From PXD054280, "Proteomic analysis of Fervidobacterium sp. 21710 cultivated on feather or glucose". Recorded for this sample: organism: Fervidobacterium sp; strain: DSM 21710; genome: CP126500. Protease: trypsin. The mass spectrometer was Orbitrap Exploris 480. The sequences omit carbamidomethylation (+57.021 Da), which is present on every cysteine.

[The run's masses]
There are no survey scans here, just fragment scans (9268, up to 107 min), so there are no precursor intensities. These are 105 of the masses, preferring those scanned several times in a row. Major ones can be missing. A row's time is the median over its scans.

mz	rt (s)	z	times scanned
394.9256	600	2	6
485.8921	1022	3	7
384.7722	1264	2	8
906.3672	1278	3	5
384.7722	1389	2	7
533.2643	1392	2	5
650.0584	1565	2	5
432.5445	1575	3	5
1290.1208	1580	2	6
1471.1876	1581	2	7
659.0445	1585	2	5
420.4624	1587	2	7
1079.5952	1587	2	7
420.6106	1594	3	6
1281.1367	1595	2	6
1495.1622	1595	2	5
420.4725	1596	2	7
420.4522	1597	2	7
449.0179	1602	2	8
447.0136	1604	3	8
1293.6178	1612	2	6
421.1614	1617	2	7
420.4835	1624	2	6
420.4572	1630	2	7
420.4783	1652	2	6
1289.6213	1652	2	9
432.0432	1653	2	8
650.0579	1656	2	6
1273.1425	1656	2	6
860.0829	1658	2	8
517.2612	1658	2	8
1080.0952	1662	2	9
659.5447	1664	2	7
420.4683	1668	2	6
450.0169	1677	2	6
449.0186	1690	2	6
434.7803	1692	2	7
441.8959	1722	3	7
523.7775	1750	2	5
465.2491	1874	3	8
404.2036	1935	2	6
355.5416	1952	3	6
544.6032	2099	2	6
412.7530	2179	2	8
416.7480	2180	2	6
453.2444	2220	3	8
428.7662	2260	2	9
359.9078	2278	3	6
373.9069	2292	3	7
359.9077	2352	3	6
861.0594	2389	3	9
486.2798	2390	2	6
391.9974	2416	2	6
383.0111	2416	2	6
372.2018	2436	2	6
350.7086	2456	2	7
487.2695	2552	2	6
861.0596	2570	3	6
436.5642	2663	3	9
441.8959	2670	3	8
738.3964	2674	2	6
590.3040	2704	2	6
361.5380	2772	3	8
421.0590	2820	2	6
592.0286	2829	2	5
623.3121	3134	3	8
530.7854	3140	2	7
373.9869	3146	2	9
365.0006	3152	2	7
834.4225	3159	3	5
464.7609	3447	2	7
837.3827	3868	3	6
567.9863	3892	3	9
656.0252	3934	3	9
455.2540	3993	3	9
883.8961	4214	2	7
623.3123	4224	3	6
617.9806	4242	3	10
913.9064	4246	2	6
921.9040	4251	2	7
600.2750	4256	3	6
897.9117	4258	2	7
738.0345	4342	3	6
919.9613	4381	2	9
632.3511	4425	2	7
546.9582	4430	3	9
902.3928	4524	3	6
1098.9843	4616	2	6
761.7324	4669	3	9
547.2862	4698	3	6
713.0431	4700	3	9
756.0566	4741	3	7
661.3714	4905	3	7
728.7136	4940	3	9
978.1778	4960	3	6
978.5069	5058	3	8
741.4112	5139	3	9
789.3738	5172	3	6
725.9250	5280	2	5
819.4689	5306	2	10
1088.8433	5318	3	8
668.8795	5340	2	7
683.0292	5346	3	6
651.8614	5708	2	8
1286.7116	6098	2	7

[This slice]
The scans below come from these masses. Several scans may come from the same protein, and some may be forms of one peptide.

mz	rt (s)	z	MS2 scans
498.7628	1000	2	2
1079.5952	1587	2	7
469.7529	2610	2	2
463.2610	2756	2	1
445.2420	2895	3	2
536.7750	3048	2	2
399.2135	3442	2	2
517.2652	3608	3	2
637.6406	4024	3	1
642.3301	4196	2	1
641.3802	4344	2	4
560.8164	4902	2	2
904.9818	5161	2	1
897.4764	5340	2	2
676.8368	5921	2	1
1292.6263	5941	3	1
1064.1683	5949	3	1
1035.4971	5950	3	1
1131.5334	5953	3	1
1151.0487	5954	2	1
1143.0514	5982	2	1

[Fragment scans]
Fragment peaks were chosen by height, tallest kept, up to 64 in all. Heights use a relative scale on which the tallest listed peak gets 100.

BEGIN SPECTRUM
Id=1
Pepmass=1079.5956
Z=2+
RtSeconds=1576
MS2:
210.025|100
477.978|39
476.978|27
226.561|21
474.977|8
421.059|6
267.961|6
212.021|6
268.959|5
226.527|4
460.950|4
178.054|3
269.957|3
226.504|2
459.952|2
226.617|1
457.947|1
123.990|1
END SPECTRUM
First choice: unassigned

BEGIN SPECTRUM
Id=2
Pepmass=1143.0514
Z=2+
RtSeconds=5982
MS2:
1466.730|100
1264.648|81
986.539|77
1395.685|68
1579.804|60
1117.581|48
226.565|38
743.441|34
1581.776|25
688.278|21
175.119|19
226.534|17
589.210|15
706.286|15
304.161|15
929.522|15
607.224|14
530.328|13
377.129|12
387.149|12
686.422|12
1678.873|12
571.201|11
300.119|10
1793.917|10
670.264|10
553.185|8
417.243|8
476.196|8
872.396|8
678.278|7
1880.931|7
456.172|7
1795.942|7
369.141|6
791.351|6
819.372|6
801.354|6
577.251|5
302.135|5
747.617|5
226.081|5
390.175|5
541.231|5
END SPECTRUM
First choice: ETSSSDVIAMFMGWGGVLIER [confident]
Identified fragments: y1 at 175.119, b3-H2O at 300.119, int SDV at 302.135, y2 at 304.161, int SSSD at 377.129, b4-H2O at 387.149, y3 at 417.243, y4 at 530.328, b6-H2O at 589.210, b6 at 607.224, y6 at 686.422, b7-H2O at 688.278, b7 at 706.286, y7 at 743.441, b8-H2O at 801.354, b8 at 819.372, b9-H2O at 872.396, y8 at 929.522, y9 at 986.539, y10 at 1117.581, y11 at 1264.648, y12 at 1395.685, y13 at 1466.730, y14 at 1579.804, y15 at 1678.873, y16 at 1793.917, y17 at 1880.931

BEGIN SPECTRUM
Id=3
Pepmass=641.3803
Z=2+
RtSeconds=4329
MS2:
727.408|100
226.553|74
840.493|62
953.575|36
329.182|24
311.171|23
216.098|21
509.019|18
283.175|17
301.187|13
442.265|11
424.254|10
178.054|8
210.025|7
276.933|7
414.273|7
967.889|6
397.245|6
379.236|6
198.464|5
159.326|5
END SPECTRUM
First choice: GGTLILPTLSGPR [possible] or GGTLIIPTLSGPR [possible]
These differ only by I and L, which have the same mass.
Identified fragments for the first candidate: b3 at 216.098, a4 at 301.187, b4-H2O at 311.171, b4 at 329.182, a5 at 414.273, b5-H2O at 424.254, b5 at 442.265, y7 at 727.408, y8 at 840.493, b10 at 953.575

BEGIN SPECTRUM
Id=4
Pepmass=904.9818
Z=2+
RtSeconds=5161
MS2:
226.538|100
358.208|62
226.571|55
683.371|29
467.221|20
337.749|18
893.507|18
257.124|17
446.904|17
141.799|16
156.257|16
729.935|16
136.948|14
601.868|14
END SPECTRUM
First choice: QAGINFDVAPIPDLPGGK [possible]
Identified fragments: b3 at 257.124, y4 at 358.208, b5-NH3 at 467.221, y7 at 683.371, y9 at 893.507

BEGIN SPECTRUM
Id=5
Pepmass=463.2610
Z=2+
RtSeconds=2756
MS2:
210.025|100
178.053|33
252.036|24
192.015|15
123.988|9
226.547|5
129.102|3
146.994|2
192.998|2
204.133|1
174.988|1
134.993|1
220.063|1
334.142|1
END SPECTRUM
First choice: KFADFLGK [possible]
Identified fragments: y1-H2O at 129.102, y2 at 204.133

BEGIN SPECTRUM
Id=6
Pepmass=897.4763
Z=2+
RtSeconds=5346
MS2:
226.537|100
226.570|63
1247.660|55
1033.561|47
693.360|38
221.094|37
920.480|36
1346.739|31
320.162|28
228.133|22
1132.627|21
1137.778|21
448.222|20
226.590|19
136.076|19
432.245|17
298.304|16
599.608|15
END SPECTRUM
First choice: YGVQVDVIQVNFGDIK [confident]
Identified fragments: Y immonium at 136.076, b2 at 221.094, int VQ at 228.133, b3 at 320.162, y4 at 432.245, b4 at 448.222, y6 at 693.360, y8 at 920.480, y9 at 1033.561, y10 at 1132.627, y11 at 1247.660, y12 at 1346.739

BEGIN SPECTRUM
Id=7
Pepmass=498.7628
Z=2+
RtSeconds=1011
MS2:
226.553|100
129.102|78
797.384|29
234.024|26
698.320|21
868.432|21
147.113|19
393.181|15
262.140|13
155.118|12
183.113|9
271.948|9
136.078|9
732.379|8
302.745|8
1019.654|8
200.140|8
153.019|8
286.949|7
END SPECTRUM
First choice: KAVAYAMDK [confident]
Identified fragments: y1-H2O at 129.102, Y immonium at 136.078, y1 at 147.113, b2-NH3 at 183.113, b2 at 200.140, y2 at 262.140, y3 at 393.181, y6 at 698.320, y7 at 797.384, y8 at 868.432

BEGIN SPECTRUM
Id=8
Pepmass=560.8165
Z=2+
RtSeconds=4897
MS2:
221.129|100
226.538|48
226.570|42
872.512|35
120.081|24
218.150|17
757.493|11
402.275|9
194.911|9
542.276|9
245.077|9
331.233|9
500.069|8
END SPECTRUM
First choice: TFDELIALAK [confident]
Identified fragments: F immonium at 120.081, y2 at 218.150, a2 at 221.129, int DE at 245.077, y3 at 331.233, y4 at 402.275, y7 at 757.493, y8 at 872.512

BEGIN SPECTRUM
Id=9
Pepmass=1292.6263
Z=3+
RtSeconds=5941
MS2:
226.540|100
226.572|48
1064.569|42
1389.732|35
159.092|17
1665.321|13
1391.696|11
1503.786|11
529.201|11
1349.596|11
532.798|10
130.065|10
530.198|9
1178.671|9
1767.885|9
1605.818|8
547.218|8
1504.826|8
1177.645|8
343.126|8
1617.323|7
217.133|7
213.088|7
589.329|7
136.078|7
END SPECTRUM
First choice: WSDGTPFTADDVVFTLNEIYTNPDIPSSYKDVIR [possible]
Identified fragments: Y immonium at 136.078, W immonium at 159.092, int PD at 213.088, b5-H2O at 529.201, y9++ at 532.798, b5 at 547.218, y10++ at 589.329, y9 at 1064.569, y10 at 1177.645, y12 at 1389.732, y13 at 1503.786, y29++ at 1665.321, y15 at 1767.885

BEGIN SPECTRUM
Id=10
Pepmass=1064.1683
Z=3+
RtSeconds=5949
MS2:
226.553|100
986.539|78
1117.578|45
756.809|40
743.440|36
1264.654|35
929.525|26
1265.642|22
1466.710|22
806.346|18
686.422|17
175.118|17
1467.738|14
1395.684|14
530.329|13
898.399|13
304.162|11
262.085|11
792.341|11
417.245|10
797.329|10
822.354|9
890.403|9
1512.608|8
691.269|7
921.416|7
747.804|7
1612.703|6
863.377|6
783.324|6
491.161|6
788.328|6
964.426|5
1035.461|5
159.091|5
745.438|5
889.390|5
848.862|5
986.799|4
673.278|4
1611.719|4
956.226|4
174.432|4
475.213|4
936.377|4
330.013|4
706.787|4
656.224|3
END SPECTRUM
Against scan 2, this peptide measures about 905.39 Da heavier. Recurring here: scan 2's y6, y7, y8, y9, y10, y11, y12 and y13. Moved by the same mass: that scan's b6 to 1512.608 (b14 here).
First choice: TCNDTVSKETSSSDVIAMFMGWGGVLIER [confident]
Identified fragments: W immonium at 159.091, y1 at 175.118, b2 at 262.085, y2 at 304.162, y3 at 417.245, b4 at 491.161, y4 at 530.329, y6 at 686.422, b6 at 691.269, y7 at 743.440, b14-H2O++ at 747.804, b14++ at 756.809, b15-H2O++ at 797.329, b15++ at 806.346, b17++ at 898.399, y8 at 929.525, y9 at 986.539, y10 at 1117.578, y11 at 1264.654, y12 at 1395.684, y13 at 1466.710, b14 at 1512.608

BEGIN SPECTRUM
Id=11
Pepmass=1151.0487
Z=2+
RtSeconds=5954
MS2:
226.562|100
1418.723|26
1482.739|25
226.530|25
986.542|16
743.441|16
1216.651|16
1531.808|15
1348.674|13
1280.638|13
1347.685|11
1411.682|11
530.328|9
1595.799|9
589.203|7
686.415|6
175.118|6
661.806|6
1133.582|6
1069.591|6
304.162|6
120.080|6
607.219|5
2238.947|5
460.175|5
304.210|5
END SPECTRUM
Relative to scan 2, the neutral mass is about 15.99 Da heavier. Shared peaks include scan 2's b6, y1, y2, y4, y6, y7 and y9. Moved by the same mass: that scan's y10 to 1133.582, y11 to 1280.638, y12 to 1411.682, y13 to 1482.739, y14 to 1595.799.
First choice: ETSSSDVIAMFM(+15.99)GWGGVLIER [confident]
Identified fragments: F immonium at 120.080, y1 at 175.118, y2 at 304.162, y4 at 530.328, b6-H2O at 589.203, b6 at 607.219, y6 at 686.415, y7 at 743.441, y9 at 986.542, y10 at 1133.582, y11-CH4SO at 1216.651, y11 at 1280.638, y12-CH4SO at 1347.685, y12 at 1411.682, y13-CH4SO at 1418.723, y13 at 1482.739, y14-CH4SO at 1531.808, y14 at 1595.799

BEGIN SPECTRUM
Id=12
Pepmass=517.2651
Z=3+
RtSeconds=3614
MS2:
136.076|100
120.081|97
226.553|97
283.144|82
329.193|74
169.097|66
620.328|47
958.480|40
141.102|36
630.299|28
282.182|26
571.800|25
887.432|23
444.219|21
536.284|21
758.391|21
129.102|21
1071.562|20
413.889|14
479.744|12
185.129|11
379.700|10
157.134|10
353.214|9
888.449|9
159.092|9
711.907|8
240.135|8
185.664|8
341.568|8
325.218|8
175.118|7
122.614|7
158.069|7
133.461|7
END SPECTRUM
First choice: FYPALAEKWDGPR [confident]
Identified fragments: F immonium at 120.081, Y immonium at 136.076, int PA-CO at 141.102, int AL-CO at 157.134, W immonium at 159.092, int PA at 169.097, y1 at 175.118, int AL at 185.129, int PAL at 282.182, a2 at 283.144, y3 at 329.193, y6++ at 379.700, y11+++ at 413.889, y4 at 444.219, y8++ at 479.744, y9++ at 536.284, y10++ at 571.800, y11++ at 620.328, y5 at 630.299, y6 at 758.391, y7 at 887.432, y8 at 958.480, y9 at 1071.562

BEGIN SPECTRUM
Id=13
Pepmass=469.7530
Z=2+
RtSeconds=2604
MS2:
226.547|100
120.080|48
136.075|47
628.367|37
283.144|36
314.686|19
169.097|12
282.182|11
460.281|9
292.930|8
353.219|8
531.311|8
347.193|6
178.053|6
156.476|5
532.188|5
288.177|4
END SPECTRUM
Compared with scan 12, the neutral mass is about 611.28 Da lighter. Shifted by that mass, divided by the ion's charge: scan 12's y8 to 347.193 (y3 here), y9 to 460.281 (y4 here), y11++ to 314.686 (y6++ here).
First choice: FYPALAEK [confident]
Identified fragments: F immonium at 120.080, Y immonium at 136.075, int PA at 169.097, int PAL at 282.182, a2 at 283.144, y6++ at 314.686, y3 at 347.193, int PALA at 353.219, y4 at 460.281, y5 at 531.311, y6 at 628.367

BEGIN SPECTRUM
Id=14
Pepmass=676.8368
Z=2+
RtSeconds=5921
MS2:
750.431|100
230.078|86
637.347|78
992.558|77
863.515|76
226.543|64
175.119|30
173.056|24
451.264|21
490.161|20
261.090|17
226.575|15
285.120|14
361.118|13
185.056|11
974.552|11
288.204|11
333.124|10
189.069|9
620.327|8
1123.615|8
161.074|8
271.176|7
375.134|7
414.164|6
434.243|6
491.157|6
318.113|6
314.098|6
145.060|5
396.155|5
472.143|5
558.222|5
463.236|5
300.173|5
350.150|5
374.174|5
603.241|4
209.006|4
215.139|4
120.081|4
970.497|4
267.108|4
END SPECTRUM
First choice: DGGMEIIWYLR [confident]
Identified fragments: a2 at 145.060, int GM-CO at 161.074, b2 at 173.056, y1 at 175.119, int GM at 189.069, b3 at 230.078, int ME at 261.090, y2-NH3 at 271.176, y2 at 288.204, int IW at 300.173, int GME at 318.113, a4 at 333.124, int WY at 350.150, b4 at 361.118, int MEI at 374.174, int GGME at 375.134, y3-NH3 at 434.243, y3 at 451.264, int IWY at 463.236, b5 at 490.161, b6 at 603.241, y4 at 637.347, y5 at 750.431, y6 at 863.515, y7-H2O at 974.552, y7 at 992.558

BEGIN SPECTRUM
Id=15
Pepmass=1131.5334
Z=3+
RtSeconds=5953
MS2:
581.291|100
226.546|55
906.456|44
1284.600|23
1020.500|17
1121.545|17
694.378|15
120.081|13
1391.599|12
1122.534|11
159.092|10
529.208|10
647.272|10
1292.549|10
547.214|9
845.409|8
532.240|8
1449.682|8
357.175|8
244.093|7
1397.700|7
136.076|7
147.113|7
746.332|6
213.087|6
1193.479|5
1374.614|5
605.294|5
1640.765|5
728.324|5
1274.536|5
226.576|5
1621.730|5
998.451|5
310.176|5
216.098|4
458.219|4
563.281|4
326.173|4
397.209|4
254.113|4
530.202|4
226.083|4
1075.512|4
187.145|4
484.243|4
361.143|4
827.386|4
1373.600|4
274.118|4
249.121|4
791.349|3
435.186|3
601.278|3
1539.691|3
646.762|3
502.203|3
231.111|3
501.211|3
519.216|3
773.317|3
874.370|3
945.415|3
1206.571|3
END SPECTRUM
First choice: WSDGTPFTADDVVFTLNEIYTNPDIPSSYK [confident]
Identified fragments: F immonium at 120.081, Y immonium at 136.076, y1 at 147.113, W immonium at 159.092, int PD at 213.087, int TN at 216.098, int NE-H2O at 226.083, int FT-H2O at 231.111, int NE at 244.093, int FT at 249.121, b2 at 274.118, y2 at 310.176, int PDI at 326.173, int LNE at 357.175, y3 at 397.209, int FTAD at 435.186, y4 at 484.243, a5 at 519.216, b5-H2O at 529.208, int PFTAD at 532.240, b5 at 547.214, y5-H2O at 563.281, y5 at 581.291, y6 at 694.378, b7-H2O at 773.317, b7 at 791.349, b8-H2O at 874.370, y8 at 906.456, b9-H2O at 945.415, y9 at 1020.500, y10 at 1121.545, b11 at 1193.479, y21-H2O++ at 1206.571, b12-H2O at 1274.536, y11 at 1284.600, b12 at 1292.549, b13-H2O at 1373.600, b13-H2O isotope at 1374.614, b13 at 1391.599, y12 at 1397.700, b15-H2O at 1621.730, y14 at 1640.765

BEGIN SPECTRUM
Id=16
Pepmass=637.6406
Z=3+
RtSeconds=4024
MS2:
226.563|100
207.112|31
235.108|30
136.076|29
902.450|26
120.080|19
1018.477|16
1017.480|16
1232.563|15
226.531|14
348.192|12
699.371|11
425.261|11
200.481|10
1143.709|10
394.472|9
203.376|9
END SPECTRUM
First choice: AYILSMSQDGFGTDHIR [probable]
Identified fragments: F immonium at 120.080, Y immonium at 136.076, a2 at 207.112, b2 at 235.108, b3 at 348.192, y3 at 425.261, y8 at 902.450, y9 at 1017.480, y9 isotope at 1018.477, y11 at 1232.563

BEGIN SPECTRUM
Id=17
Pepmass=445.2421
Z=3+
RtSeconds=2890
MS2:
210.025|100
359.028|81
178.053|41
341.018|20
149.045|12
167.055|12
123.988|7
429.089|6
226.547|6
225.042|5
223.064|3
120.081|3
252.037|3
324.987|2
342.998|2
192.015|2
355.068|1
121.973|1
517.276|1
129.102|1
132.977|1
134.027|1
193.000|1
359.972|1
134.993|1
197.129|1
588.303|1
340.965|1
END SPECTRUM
First choice: EIDKIFAENVR [possible]
Identified fragments: F immonium at 120.081, y4 at 517.276, y5 at 588.303

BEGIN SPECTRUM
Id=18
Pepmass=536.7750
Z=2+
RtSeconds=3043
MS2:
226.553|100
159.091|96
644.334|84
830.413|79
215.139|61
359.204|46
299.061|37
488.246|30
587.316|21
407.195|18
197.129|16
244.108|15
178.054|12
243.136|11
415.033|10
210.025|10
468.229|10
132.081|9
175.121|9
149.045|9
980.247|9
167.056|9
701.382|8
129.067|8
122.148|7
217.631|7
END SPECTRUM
First choice: EIWGVEPSR [confident]
Identified fragments: W immonium at 159.091, y1 at 175.121, a2 at 215.139, b2 at 243.136, int WG at 244.108, y3 at 359.204, y7-NH3++ at 407.195, b4-H2O at 468.229, y4 at 488.246, y5 at 587.316, y6 at 644.334, y7 at 830.413

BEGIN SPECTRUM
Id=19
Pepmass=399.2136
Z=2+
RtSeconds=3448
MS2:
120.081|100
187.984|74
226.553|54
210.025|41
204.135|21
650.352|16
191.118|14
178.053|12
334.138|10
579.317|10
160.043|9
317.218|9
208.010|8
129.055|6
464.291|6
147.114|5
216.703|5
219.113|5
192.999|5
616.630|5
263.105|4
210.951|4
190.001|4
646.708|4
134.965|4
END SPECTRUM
First choice: FADFLGK [confident]
Identified fragments: F immonium at 120.081, y1 at 147.114, a2 at 191.118, y2 at 204.135, b2 at 219.113, int DF at 263.105, y3 at 317.218, b3 at 334.138, y4 at 464.291, y5 at 579.317, y6 at 650.352

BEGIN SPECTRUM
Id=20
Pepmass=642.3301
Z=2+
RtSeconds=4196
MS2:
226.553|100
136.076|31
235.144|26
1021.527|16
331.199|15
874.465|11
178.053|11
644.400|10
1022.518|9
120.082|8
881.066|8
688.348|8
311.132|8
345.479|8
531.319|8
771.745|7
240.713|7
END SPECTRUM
First choice: VYFDDISISPK [confident]
Identified fragments: F immonium at 120.082, Y immonium at 136.076, a2 at 235.144, y3 at 331.199, y5 at 531.319, y6 at 644.400, y8 at 874.465, y9 at 1021.527

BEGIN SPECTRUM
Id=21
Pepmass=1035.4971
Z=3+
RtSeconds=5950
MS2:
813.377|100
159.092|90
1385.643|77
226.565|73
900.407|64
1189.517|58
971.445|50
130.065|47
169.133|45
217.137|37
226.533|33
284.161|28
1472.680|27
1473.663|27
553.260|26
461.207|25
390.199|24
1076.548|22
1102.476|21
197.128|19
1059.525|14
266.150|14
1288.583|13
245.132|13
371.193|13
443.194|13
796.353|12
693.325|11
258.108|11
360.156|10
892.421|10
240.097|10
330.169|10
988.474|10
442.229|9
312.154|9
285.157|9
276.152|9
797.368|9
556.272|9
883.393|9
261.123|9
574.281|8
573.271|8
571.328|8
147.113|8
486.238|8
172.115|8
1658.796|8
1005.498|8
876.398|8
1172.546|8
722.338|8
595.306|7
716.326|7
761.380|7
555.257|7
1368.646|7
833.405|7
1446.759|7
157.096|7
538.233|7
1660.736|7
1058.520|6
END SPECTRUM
First choice: MIDTLFNGLAIEQWSPVSMASPYYNEK [confident]
Identified fragments: y1 at 147.113, W immonium at 159.092, int PV-CO at 169.133, int PV at 197.128, a2 at 217.137, int EQ-H2O at 240.097, b2 at 245.132, int EQ at 258.108, int PY at 261.123, int SPV-H2O at 266.150, y2 at 276.152, int SPV at 284.161, int NGL at 285.157, b3 at 360.156, int IEQ at 371.193, y3 at 390.199, int AIEQ at 442.229, b4-H2O at 443.194, b4 at 461.207, int PVSMA at 486.238, int PYYN at 538.233, y4 at 553.260, b5-H2O at 556.272, int PVSMAS at 573.271, b5 at 574.281, y12++ at 693.325, y5 at 716.326, y6-NH3 at 796.353, y6 at 813.377, y7-NH3 at 883.393, b8 at 892.421, y7 at 900.407, y8 at 971.445, b9-NH3 at 988.474, b9 at 1005.498, b10-H2O at 1058.520, b10-NH3 at 1059.525, b10 at 1076.548, y9 at 1102.476, y10 at 1189.517, y11 at 1288.583, y12 at 1385.643, y13 at 1472.680

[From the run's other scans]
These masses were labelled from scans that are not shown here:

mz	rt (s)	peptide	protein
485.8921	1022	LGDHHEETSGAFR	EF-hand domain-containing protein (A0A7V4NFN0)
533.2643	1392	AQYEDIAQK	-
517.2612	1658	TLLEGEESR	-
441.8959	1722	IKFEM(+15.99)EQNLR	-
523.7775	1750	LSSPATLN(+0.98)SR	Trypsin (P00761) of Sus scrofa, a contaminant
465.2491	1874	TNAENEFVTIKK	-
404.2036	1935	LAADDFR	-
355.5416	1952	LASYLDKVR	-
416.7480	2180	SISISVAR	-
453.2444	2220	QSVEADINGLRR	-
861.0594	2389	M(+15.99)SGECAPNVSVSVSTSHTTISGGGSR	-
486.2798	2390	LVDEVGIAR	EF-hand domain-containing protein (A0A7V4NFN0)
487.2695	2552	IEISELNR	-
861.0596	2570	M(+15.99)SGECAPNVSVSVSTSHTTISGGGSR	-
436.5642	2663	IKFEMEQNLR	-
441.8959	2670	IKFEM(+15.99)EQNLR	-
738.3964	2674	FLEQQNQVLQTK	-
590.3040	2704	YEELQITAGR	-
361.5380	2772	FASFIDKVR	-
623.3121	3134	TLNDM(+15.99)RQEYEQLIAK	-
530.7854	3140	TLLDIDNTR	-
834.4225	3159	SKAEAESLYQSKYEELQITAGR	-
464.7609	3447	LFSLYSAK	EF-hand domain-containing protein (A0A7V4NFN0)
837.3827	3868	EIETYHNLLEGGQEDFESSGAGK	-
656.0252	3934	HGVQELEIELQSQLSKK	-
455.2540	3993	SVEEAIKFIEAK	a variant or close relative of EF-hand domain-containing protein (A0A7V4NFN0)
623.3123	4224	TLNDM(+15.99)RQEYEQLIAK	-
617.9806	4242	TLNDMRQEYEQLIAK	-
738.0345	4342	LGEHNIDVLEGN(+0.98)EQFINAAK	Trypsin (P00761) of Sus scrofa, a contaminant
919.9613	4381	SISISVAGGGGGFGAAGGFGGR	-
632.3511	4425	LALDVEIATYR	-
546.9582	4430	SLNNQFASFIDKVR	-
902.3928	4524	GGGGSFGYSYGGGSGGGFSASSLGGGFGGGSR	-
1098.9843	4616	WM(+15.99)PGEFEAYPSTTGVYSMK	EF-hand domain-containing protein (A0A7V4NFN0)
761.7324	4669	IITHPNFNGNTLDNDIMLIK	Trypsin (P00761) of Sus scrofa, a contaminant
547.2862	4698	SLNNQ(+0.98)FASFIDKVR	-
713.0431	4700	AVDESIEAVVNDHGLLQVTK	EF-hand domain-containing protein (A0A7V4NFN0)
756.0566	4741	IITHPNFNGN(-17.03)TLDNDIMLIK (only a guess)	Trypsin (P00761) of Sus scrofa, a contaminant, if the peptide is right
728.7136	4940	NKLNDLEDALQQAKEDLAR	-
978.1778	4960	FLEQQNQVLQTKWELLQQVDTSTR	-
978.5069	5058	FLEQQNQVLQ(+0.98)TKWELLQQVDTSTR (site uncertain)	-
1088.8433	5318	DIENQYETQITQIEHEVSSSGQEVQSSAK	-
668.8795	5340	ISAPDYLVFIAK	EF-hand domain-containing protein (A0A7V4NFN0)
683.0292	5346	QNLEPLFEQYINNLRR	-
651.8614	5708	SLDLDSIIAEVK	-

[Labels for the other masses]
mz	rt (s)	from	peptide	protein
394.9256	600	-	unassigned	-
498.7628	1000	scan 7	KAVAYAMDK	ABC transporter substrate-binding protein (A0A7V4KD55)
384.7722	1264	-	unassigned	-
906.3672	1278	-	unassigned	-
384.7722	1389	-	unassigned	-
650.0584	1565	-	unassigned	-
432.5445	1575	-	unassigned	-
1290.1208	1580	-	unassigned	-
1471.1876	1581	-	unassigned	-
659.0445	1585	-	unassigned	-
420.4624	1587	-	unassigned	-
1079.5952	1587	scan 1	unassigned	-
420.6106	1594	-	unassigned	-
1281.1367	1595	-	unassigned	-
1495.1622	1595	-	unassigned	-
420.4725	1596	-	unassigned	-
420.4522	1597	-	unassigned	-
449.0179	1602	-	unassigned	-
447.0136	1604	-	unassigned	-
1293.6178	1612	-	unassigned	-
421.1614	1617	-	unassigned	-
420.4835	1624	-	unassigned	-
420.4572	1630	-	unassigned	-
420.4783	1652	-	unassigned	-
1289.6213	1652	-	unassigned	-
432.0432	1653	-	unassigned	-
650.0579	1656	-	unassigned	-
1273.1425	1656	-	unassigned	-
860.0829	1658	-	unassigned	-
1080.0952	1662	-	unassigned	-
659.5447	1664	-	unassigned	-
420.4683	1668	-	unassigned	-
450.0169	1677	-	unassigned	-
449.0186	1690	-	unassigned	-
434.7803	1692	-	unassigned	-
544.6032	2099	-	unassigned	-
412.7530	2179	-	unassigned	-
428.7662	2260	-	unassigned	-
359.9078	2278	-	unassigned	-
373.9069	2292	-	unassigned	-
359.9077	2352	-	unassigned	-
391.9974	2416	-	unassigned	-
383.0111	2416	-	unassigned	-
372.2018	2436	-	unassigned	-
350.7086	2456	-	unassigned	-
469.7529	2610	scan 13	FYPALAEK	ABC transporter substrate-binding protein (A0A7V4KD55)
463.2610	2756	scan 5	KFADFLGK (uncertain)	Sugar ABC transporter substrate-binding protein (A0A172T1T5), if the peptide is right
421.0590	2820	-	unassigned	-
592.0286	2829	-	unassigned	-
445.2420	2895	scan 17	EIDKIFAENVR (uncertain)	a variant or close relative of ABC transporter substrate-binding protein (A0A7V4KD55), if the peptide is right
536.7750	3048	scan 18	EIWGVEPSR	PYGM of Oryctolagus cuniculus, a contaminant
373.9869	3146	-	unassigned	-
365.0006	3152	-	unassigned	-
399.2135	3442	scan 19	FADFLGK	Sugar ABC transporter substrate-binding protein (A0A172T1T5)
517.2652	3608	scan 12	FYPALAEKWDGPR	ABC transporter substrate-binding protein (A0A7V4KD55)
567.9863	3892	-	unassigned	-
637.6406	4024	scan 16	AYILSMSQDGFGTDHIR	Glycoside hydrolase family 13 (A0A7C4RYV9)
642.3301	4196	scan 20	VYFDDISISPK	Carbohydrate-binding protein CenC (A0A7V4KF06)
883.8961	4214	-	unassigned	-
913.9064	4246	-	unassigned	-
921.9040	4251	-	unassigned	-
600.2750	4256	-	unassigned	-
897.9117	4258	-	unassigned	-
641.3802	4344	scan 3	GGTLILPTLSGPR (I or L uncertain)	ABC transporter substrate-binding protein (A0A7V4KD55)
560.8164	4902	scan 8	TFDELIALAK	Sugar ABC transporter substrate-binding protein (A0A172T1T5)
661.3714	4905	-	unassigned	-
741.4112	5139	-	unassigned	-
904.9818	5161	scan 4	QAGINFDVAPIPDLPGGK (uncertain)	Sugar ABC transporter substrate-binding protein (A0A172T1T5), if the peptide is right
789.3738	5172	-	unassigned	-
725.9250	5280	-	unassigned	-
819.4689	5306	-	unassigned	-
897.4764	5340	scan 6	YGVQVDVIQVNFGDIK	Sugar ABC transporter substrate-binding protein (A0A172T1T5)
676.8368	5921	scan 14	DGGMEIIWYLR	ABC transporter substrate-binding protein (A0A7V4KD55)
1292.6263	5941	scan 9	WSDGTPFTADDVVFTLNEIYTNPDIPSSYKDVIR (uncertain)	ABC transporter substrate-binding protein (A0A7V4KD55), if the peptide is right
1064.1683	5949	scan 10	TCNDTVSKETSSSDVIAMFMGWGGVLIER	ABC transporter substrate-binding protein (A0A7V4KD55)
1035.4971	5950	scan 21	MIDTLFNGLAIEQWSPVSMASPYYNEK	a variant or close relative of ABC transporter substrate-binding protein (A0A7V4KD55)
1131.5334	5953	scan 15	WSDGTPFTADDVVFTLNEIYTNPDIPSSYK	ABC transporter substrate-binding protein (A0A7V4KD55)
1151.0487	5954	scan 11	ETSSSDVIAMFM(+15.99)GWGGVLIER	ABC transporter substrate-binding protein (A0A7V4KD55)
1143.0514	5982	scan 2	ETSSSDVIAMFMGWGGVLIER	ABC transporter substrate-binding protein (A0A7V4KD55)
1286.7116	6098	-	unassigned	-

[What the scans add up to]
- Scans 2, 3, 7, 10, 11, 12, 13, 14, 15 and 21: 9 peptides of ABC transporter substrate-binding protein (ENL60_01750, A0A7V4KD55, Fervidobacterium pennivorans) or of its close relatives. Scans 9 and 17 may belong here too.
- Scans 6, 8 and 19: 3 peptides of Sugar ABC transporter substrate-binding protein (JM64_02025, A0A172T1T5, Fervidobacterium pennivorans). These scans cover residues 47-62, 144-153 and 341-347 of its 395 residues. Scans 4 and 5 may belong here too.